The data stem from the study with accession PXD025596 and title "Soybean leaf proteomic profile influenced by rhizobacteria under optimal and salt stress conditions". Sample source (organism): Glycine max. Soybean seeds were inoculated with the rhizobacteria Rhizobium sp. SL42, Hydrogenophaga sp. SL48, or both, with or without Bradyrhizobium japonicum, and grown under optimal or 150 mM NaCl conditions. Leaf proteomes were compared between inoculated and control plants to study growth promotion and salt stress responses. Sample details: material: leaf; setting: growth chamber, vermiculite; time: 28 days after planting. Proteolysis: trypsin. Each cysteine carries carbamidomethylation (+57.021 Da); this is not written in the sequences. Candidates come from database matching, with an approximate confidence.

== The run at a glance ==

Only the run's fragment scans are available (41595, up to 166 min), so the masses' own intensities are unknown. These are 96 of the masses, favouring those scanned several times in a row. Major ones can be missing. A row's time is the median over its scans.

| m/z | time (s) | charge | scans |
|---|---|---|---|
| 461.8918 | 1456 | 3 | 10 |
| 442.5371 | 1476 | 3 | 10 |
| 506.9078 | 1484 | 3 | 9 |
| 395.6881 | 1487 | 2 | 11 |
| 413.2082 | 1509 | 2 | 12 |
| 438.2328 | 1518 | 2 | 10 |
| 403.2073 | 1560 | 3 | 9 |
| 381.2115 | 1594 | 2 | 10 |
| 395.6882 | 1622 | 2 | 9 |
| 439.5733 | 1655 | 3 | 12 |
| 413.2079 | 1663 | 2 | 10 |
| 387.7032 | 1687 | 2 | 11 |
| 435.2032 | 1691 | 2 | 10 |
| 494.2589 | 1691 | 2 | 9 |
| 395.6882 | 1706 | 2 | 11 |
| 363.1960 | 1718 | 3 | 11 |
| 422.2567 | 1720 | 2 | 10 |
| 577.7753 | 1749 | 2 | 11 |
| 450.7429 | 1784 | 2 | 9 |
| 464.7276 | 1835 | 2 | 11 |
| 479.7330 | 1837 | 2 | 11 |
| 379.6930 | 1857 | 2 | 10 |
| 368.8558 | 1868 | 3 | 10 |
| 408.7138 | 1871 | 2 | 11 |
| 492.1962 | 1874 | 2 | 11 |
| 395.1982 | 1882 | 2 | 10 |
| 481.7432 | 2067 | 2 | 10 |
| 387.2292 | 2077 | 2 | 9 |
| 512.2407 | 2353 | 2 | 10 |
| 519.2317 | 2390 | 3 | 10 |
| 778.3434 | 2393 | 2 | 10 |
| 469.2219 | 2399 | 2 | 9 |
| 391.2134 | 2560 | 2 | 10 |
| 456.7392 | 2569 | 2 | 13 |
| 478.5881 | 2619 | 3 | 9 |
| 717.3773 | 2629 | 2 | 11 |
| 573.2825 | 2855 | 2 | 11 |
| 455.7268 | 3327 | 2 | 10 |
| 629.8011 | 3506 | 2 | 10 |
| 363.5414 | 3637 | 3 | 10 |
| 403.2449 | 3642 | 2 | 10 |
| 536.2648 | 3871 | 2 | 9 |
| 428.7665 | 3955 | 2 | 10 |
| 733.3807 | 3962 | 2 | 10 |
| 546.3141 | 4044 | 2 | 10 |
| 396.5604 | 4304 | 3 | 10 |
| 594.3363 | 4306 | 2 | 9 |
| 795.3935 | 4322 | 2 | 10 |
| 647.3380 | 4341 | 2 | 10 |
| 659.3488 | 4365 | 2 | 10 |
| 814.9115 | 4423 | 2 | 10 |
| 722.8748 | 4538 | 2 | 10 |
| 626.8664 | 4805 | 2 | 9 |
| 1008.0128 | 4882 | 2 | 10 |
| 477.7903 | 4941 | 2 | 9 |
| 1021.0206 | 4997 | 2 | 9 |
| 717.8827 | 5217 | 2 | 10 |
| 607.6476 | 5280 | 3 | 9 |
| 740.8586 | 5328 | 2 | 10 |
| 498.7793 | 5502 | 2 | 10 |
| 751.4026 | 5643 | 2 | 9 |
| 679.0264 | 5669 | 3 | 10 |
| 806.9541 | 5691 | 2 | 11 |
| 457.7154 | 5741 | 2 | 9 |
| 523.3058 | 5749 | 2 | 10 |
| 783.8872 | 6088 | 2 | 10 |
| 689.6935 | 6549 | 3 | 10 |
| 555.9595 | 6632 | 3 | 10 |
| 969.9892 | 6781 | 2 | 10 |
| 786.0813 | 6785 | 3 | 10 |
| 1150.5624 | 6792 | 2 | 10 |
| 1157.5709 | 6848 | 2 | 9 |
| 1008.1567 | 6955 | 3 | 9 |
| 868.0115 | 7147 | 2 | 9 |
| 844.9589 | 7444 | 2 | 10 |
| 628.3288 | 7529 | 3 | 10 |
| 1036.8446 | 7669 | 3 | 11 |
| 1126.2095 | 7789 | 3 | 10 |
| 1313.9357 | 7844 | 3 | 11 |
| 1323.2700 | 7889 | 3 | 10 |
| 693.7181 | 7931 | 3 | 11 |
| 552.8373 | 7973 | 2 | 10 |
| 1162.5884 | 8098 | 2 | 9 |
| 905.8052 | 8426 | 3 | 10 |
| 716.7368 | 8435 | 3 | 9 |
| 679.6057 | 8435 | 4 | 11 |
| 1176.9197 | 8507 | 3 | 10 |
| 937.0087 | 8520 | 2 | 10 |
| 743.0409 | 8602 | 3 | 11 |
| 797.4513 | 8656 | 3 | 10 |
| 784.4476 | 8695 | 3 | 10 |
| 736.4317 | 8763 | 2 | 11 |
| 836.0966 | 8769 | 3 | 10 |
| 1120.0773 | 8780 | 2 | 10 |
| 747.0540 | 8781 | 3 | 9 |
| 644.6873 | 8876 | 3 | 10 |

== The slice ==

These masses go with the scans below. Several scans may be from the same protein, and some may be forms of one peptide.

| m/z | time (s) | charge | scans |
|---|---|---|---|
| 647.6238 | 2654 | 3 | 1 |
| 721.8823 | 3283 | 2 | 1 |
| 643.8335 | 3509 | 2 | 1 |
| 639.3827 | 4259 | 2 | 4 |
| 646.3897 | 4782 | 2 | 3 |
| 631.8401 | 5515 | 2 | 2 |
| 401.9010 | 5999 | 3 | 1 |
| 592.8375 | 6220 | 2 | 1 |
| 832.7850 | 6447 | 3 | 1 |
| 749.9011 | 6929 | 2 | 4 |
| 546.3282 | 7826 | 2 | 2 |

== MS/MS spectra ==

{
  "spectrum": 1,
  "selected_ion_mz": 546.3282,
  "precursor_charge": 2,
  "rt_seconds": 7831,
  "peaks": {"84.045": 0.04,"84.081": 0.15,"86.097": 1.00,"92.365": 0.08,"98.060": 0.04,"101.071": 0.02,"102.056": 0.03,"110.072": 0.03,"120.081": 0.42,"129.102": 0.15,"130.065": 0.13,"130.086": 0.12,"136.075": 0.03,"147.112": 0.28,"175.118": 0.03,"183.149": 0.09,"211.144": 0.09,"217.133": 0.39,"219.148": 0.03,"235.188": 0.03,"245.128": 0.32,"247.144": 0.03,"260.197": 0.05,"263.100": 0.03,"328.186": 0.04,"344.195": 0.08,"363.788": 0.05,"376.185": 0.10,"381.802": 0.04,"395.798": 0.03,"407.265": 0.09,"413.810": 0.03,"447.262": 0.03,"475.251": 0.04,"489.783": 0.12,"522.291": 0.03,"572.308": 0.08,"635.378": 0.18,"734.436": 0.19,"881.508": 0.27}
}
Candidate sequences:
1. IPFVLDFLK | 99%
Peak labels: y1 147.112 | y2 260.197 | y3 407.265 | y4 522.291 | y5 635.378 | y6 734.436 | y7 881.508 | y8^2+ 489.783 | b2 211.144 | y1-H2O 129.102 | y1-NH3 130.086 | a2 183.149 | int(PF-CO) 217.133 | int(FV-CO) 219.148 | int(PF) 245.128 | int(FV) 247.144 | int(DF) 263.100 | int(VLD) 328.186 | int(PFV) 344.195 | int(LDF) 376.185 | int(FVLD) 475.251 | int(PFVLD) 572.308 | Imm-K-NH3 84.081 | Imm-L/I 86.097 | Imm-F 120.081

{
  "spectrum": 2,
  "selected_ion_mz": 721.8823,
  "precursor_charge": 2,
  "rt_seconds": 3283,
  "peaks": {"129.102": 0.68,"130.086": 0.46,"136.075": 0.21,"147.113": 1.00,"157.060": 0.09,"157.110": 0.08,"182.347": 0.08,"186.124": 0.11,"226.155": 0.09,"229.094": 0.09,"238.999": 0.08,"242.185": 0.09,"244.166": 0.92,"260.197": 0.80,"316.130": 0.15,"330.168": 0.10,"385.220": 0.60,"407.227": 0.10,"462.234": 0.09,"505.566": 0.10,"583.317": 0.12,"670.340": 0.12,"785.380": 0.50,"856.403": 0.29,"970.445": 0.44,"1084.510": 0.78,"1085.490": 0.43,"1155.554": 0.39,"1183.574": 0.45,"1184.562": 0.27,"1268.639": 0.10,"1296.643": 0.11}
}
Candidate sequences:
1. RVEPTSDANNVLK | 99%
Peak labels: y1 147.113 | y2 260.197 | b3 385.220 | b5 583.317 | b6 670.340 | b7 785.380 | b8 856.403 | b9 970.445 | b10 1084.510 | b11 1183.574 | b12 1296.643 | y1-H2O 129.102 | y1-NH3 130.086 | y2-H2O 242.185 | y12-H2O 1268.639 | int(NN) 229.094

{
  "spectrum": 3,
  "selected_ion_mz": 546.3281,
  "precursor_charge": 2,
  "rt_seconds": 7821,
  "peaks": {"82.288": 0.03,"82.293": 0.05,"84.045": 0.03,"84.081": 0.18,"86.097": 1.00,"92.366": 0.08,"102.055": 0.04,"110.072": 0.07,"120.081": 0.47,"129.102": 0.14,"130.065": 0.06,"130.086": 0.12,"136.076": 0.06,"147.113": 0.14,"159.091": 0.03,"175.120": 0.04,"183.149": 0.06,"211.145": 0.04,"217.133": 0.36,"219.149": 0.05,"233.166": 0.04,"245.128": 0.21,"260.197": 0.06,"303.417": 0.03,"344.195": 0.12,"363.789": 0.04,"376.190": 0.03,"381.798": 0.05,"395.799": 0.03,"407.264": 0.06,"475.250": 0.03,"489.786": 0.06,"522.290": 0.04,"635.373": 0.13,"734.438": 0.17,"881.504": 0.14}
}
The same precursor as scan 1 and at about the same time. Recurring here: that scan's y1, y2, y3, y4, y5, y6, y7 and y8^2+.
Candidate sequences:
1. IPFVLDFLK | 99%
Peak labels: y1 147.113 | y2 260.197 | y3 407.264 | y4 522.290 | y5 635.373 | y6 734.438 | y7 881.504 | y8^2+ 489.786 | b2 211.145 | y1-H2O 129.102 | y1-NH3 130.086 | a2 183.149 | int(PF-CO) 217.133 | int(PF) 245.128 | int(PFV) 344.195 | Imm-K-NH3 84.081 | Imm-L/I 86.097 | Imm-F 120.081

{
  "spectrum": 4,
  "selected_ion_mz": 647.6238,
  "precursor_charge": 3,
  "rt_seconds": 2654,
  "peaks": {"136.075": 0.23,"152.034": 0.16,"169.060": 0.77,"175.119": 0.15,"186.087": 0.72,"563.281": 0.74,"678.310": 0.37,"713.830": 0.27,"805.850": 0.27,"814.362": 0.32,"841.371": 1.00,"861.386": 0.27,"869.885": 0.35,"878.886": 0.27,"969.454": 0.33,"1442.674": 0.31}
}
Candidate sequences:
1. GQQSDINNDKYDTEGTR | 90%
Peak labels: y1 175.119 | y5 563.281 | y6 678.310 | y7 841.371 | y8 969.454 | y14^2+ 814.362 | b2 186.087 | y14-NH3^2+ 805.850 | y15-NH3^2+ 869.885 | b2-NH3 169.060 | Imm-Y 136.075

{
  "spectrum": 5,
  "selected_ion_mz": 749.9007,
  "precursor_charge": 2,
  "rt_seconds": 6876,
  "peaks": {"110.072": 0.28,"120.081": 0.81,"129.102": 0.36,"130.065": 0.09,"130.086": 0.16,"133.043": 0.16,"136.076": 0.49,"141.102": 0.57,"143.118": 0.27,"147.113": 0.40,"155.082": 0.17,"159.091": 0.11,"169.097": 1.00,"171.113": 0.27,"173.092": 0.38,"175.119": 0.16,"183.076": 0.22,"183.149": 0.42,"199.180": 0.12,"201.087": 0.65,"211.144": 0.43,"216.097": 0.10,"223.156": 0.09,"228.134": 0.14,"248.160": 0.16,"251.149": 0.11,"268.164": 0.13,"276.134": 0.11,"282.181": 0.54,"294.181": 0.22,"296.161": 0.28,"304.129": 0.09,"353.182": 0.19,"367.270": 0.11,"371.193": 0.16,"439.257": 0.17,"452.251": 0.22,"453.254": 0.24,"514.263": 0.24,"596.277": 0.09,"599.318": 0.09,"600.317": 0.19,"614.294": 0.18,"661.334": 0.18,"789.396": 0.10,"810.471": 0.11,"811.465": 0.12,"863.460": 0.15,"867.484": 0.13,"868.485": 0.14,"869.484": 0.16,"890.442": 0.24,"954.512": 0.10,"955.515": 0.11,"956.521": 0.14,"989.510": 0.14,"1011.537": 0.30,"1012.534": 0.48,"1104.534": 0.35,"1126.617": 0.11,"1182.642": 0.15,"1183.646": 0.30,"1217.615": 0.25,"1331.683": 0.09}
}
Candidate sequences:
1. APLLDVTQFGYFK | 75%
2. APLIDVTQFGYFK | 20%
Peak labels for the first candidate: y1 147.113 | y2 294.181 | y4 514.263 | y5 661.334 | y6 789.396 | y7 890.442 | y8 989.510 | y9 1104.534 | y10 1217.615 | b2 169.097 | b3 282.181 | y1-H2O 129.102 | y1-NH3 130.086 | a2 141.102 | int(PLLD) 439.257 | Imm-F 120.081 | Imm-Y 136.076

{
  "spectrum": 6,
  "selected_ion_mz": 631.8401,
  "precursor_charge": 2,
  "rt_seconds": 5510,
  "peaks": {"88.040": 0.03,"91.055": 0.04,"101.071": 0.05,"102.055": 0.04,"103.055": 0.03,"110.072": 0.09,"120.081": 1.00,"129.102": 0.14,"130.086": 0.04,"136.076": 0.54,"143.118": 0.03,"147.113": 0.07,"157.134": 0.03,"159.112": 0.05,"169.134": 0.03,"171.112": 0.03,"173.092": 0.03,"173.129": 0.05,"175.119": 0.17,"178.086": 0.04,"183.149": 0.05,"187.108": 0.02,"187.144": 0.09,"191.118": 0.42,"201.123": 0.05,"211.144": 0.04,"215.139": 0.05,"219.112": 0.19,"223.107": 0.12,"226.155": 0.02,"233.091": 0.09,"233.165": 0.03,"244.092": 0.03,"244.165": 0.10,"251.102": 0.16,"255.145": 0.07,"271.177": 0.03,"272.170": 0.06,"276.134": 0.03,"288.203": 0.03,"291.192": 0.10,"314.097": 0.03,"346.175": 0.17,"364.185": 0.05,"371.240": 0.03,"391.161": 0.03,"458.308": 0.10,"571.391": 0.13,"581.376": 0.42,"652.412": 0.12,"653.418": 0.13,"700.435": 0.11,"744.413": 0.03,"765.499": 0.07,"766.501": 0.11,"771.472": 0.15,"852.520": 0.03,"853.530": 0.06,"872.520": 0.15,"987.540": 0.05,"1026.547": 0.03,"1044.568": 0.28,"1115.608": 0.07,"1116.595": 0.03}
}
Candidate sequences:
1. FAGDTAELGIIR | 99%
Peak labels: y1 175.119 | y2 288.203 | y4 458.308 | y5 571.391 | y6 700.435 | y7 771.472 | y8 872.520 | y9 987.540 | y10 1044.568 | y11 1115.608 | b2 219.112 | b3 276.134 | b4 391.161 | y2-NH3 271.177 | a2 191.118 | int(LG-CO) 143.118 | int(LG) 171.112 | int(TA) 173.092 | int(AGD) 244.092 | Imm-D 88.040 | Imm-E 102.055 | Imm-F 120.081

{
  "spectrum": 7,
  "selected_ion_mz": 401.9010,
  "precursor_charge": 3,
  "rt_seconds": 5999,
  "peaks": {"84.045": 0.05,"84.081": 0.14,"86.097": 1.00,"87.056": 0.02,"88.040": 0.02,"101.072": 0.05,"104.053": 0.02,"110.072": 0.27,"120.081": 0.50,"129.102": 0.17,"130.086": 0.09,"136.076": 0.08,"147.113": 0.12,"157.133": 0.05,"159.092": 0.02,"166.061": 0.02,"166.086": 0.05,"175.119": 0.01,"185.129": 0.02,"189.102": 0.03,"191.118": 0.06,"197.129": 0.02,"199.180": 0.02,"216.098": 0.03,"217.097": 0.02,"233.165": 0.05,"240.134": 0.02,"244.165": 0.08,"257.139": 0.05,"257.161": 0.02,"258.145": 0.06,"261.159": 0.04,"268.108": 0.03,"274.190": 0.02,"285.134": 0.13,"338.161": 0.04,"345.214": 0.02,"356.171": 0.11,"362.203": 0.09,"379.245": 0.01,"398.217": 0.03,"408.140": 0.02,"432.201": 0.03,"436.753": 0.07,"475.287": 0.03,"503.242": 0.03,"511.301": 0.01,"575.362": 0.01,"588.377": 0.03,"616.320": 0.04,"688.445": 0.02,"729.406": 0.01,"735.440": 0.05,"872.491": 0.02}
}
Candidate sequences:
1. IAFHFLISQK | 99%
Peak labels: y1 147.113 | y3 362.203 | y4 475.287 | y6 735.440 | y7 872.491 | y7^2+ 436.753 | b2 185.129 | b5 616.320 | b6 729.406 | y1-H2O 129.102 | y1-NH3 130.086 | y2-H2O 257.161 | y2-NH3 258.145 | a2 157.133 | int(SQ) 216.098 | int(FL-CO) 233.165 | int(FH-CO) 257.139 | int(FL) 261.159 | int(FH) 285.134 | int(AFH) 356.171 | int(HFL) 398.217 | int(FHF) 432.201 | int(AFHF) 503.242 | int(HFLI) 511.301 | Imm-Q-NH3 84.045 | Imm-K-NH3 84.081 | Imm-L/I 86.097 | Imm-Q 101.072 | Imm-H 110.072 | Imm-F 120.081

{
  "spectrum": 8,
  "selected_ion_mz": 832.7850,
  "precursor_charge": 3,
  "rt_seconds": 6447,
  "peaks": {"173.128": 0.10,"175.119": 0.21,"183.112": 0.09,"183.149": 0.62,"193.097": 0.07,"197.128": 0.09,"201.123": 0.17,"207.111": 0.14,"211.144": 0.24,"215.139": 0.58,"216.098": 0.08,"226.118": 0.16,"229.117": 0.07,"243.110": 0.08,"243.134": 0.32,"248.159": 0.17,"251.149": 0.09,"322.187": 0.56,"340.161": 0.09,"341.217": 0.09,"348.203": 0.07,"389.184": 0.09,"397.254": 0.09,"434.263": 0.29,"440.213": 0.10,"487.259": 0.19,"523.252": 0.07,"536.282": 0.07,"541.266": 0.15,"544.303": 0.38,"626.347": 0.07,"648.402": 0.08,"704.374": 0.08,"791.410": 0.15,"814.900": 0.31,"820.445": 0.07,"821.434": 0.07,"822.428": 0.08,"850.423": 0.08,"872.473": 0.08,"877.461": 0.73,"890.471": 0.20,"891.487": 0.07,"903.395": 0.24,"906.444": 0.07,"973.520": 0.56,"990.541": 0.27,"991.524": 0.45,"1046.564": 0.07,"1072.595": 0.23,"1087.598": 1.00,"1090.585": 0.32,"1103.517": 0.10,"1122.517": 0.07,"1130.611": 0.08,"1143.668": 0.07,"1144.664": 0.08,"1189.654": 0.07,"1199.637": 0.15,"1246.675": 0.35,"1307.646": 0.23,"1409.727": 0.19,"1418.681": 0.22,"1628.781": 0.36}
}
Candidate sequences:
1. LPHLQDSVTVVGYPLGGDTISVTK | 99%
Peak labels: y2 248.159 | y4 434.263 | y6 648.402 | y8 820.445 | y9 877.461 | y10 990.541 | y11 1087.598 | y11^2+ 544.303 | b2 211.144 | b3 348.203 | b6 704.374 | b7 791.410 | b8 890.471 | b9 991.524 | b10 1090.585 | b11 1189.654 | b12 1246.675 | b13 1409.727 | b8-H2O 872.473 | b9-H2O 973.520 | b9-H2O^2+ 487.259 | b10-H2O 1072.595 | a2 183.149 | int(VT-CO) 173.128 | int(VT-H2O) 183.112 | int(TI-H2O) 197.128 | int(VT) 201.123 | int(TI) 215.139 | int(HL) 251.149 | int(PLGGD) 440.213

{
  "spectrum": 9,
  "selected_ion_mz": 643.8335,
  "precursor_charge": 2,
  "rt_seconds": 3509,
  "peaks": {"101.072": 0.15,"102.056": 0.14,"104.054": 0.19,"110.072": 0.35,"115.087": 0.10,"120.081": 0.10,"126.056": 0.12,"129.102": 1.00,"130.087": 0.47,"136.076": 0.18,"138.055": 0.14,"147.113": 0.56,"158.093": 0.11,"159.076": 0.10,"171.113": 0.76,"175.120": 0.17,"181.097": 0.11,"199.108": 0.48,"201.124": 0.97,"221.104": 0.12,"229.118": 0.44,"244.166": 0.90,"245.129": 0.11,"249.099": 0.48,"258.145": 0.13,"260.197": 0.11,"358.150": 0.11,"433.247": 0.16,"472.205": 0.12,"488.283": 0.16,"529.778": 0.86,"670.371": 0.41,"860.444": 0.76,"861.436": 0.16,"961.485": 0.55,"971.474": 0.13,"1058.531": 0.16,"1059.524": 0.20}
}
Compared with scan 2, the neutral mass is about 156.10 Da lighter. Shared peaks include scan 2's y1 and y2. Shifted by that mass: scan 2's b3 to 229.118 (b2 here).
Candidate sequences:
1. VEPTSDANNVLK | 90%
Peak labels: y1 147.113 | y2 260.197 | y8 860.444 | y9 961.485 | y10 1058.531 | y10^2+ 529.778 | b2 229.118 | y1-H2O 129.102 | y1-NH3 130.087 | a2 201.124 | int(PTSDA) 472.205 | Imm-E 102.056

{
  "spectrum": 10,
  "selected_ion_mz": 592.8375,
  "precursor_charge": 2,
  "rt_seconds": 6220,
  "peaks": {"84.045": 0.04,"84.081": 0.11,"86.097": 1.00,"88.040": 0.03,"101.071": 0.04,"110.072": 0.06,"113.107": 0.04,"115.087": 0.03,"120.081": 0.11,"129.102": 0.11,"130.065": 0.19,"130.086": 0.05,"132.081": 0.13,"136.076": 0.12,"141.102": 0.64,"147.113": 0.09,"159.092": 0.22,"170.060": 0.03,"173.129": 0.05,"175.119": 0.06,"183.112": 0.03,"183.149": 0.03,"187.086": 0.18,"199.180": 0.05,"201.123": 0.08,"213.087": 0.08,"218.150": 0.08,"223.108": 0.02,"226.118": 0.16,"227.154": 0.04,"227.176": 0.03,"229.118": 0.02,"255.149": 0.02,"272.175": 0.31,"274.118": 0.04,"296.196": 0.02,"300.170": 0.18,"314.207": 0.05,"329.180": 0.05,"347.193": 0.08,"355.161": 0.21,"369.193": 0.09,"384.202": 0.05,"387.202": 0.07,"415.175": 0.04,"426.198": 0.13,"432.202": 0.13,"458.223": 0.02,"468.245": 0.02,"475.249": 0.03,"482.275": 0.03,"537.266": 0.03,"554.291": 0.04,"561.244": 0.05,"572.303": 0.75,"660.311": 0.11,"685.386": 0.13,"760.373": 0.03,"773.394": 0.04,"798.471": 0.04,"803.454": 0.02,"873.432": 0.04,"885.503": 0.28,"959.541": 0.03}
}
Candidate sequences:
1. LWSLLPQEAK | 99%
Peak labels: y1 147.113 | y2 218.150 | y3 347.193 | y4 475.249 | y5 572.303 | y6 685.386 | y7 798.471 | y8 885.503 | b2 300.170 | b3 387.202 | y1-H2O 129.102 | y1-NH3 130.086 | y2-NH3 201.123 | y3-H2O 329.180 | y4-NH3 458.223 | y5-H2O 554.291 | b3-H2O 369.193 | b4-H2O 482.275 | a2 272.175 | int(LL-CO) 199.180 | int(PQ) 226.118 | int(LL) 227.176 | int(WS) 274.118 | int(SLL-H2O) 296.196 | int(SLL) 314.207 | int(PQE) 355.161 | int(PQEA) 426.198 | int(LPQE) 468.245 | Imm-E-H2O 84.045 | Imm-K-NH3 84.081 | Imm-L/I 86.097 | Imm-Q 101.071 | Imm-W 159.092
Further peaks fit a co-eluting peptide: VFHYGSISLIVEPCR (3+), giving y1 175.119 | b3 384.202 | y3 432.202 | y4 561.244 | y5 660.311 | y6 773.394

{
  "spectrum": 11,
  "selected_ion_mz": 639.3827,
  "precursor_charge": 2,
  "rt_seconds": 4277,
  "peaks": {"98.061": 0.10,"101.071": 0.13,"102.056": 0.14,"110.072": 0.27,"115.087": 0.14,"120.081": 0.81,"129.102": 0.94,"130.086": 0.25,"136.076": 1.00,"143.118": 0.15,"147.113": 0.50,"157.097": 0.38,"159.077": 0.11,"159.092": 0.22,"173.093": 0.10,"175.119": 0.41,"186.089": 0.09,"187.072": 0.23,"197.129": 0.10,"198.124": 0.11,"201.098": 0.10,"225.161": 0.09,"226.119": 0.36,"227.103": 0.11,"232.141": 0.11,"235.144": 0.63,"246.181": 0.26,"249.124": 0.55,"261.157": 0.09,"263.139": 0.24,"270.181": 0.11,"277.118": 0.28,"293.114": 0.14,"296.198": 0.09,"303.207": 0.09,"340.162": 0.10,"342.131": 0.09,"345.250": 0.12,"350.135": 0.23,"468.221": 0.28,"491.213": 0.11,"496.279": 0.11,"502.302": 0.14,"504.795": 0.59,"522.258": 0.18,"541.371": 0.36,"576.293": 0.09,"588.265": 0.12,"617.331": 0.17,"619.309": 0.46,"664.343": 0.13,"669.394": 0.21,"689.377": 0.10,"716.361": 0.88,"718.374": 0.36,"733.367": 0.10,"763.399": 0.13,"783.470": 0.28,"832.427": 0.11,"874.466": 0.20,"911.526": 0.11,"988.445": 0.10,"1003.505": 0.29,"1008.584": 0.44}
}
Candidate sequences:
1. GVLPQNQPVVVK | 99%
Peak labels: y1 147.113 | y2 246.181 | y3 345.250 | y5 541.371 | y7 783.470 | y8 911.526 | y9 1008.584 | y9^2+ 504.795 | b2 157.097 | b3 270.181 | y1-NH3 130.086 | y9-NH3^2+ 496.279 | a2 129.102 | int(PVV) 296.198 | int(PQN) 340.162 | int(PQNQ) 468.221 | int(PQNQPV) 664.343 | Imm-Q 101.071
Further peaks fit a co-eluting peptide: FEEGVTDVVER (2+), giving y1 175.119 | b2 277.118 | y4 502.302 | y6 718.374 | y8 874.466 | y9 1003.505

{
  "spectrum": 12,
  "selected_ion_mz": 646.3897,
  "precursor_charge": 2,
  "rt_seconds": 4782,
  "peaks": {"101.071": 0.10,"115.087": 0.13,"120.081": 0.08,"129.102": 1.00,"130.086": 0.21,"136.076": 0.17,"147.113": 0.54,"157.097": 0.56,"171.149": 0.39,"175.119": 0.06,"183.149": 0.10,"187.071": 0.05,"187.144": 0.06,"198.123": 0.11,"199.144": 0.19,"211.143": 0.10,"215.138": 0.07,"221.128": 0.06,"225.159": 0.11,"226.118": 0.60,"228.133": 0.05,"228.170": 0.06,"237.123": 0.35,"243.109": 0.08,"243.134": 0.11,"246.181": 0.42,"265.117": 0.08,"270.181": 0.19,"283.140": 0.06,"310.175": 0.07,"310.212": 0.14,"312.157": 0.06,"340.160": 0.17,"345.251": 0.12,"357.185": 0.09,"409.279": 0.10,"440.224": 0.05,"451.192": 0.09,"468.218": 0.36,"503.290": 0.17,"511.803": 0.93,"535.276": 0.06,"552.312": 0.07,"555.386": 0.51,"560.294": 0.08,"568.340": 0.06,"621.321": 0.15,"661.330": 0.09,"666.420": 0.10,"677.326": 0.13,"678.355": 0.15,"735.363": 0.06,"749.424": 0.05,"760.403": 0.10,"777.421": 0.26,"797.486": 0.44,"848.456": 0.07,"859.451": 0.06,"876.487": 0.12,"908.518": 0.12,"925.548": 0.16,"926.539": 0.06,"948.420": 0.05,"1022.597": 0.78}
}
Candidate sequences:
1. GVLPQNQPLVVK | 98%
Peak labels: y1 147.113 | y2 246.181 | y3 345.251 | y5 555.386 | y7 797.486 | y8 925.548 | y9 1022.597 | y9^2+ 511.803 | y10^2+ 568.340 | b2 157.097 | b3 270.181 | y1-NH3 130.086 | y2-H2O 228.170 | y6-NH3 666.420 | y8-NH3 908.518 | y9-NH3^2+ 503.290 | a2 129.102 | int(VV-CO) 171.149 | int(LP-CO) 183.149 | int(PQ-CO) 198.123 | int(VV) 199.144 | int(LP) 211.143 | int(PQ) 226.118 | int(QN) 243.109 | int(VLP) 310.212 | int(PQN) 340.160 | int(PLVV) 409.279 | int(PQNQ) 468.218 | int(PQNQPL) 678.355 | Imm-Q 101.071

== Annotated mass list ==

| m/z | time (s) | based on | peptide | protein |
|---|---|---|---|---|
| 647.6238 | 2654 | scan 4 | GQQSDINNDKYDTEGTR | C2 domain-containing protein (K7N2A2) |
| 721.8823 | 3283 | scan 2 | RVEPTSDANNVLK | Protease Do-like PDZ domain-containing protein (K7K8I2) |
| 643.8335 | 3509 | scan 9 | VEPTSDANNVLK | Protease Do-like PDZ domain-containing protein (K7K8I2) |
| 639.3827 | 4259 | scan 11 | GVLPQNQPVVVK | a variant or close relative of Large ribosomal subunit protein uL15/eL18 domain-containing protein (C6T3W3) |
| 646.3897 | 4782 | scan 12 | GVLPQNQPLVVK | Large ribosomal subunit protein uL15/eL18 domain-containing protein (C6T3W3) |
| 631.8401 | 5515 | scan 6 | FAGDTAELGIIR | Protease Do-like PDZ domain-containing protein (K7K8I2) |
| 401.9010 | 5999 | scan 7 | IAFHFLISQK | Protease Do-like PDZ domain-containing protein (K7K8I2) |
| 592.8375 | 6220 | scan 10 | LWSLLPQEAK | Large ribosomal subunit protein uL15/eL18 domain-containing protein (C6T3W3) |
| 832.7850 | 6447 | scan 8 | LPHLQDSVTVVGYPLGGDTISVTK | Protease Do-like PDZ domain-containing protein (K7K8I2) |
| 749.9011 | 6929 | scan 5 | APLLDVTQFGYFK (I or L uncertain) | Large ribosomal subunit protein uL15/eL18 domain-containing protein (C6T3W3) |
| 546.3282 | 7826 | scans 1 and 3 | IPFVLDFLK | C2 domain-containing protein (K7N2A2) |

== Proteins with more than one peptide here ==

- Scans 1, 3 and 4: 2 peptides of C2 domain-containing protein (LOC100777995, K7N2A2). These scans cover residues 256-264 and 305-321 of its 864 residues.
- Scans 2, 6, 7, 8 and 9: 5 peptides of Protease Do-like PDZ domain-containing protein (LOC100796340, K7K8I2). These scans cover residues 216-239, 354-366 and 393-414 of its 612 residues.
- Scans 5, 10, 11 and 12: 4 peptides of Large ribosomal subunit protein uL15/eL18 domain-containing protein (LOC100527293, C6T3W3) or of its close relatives.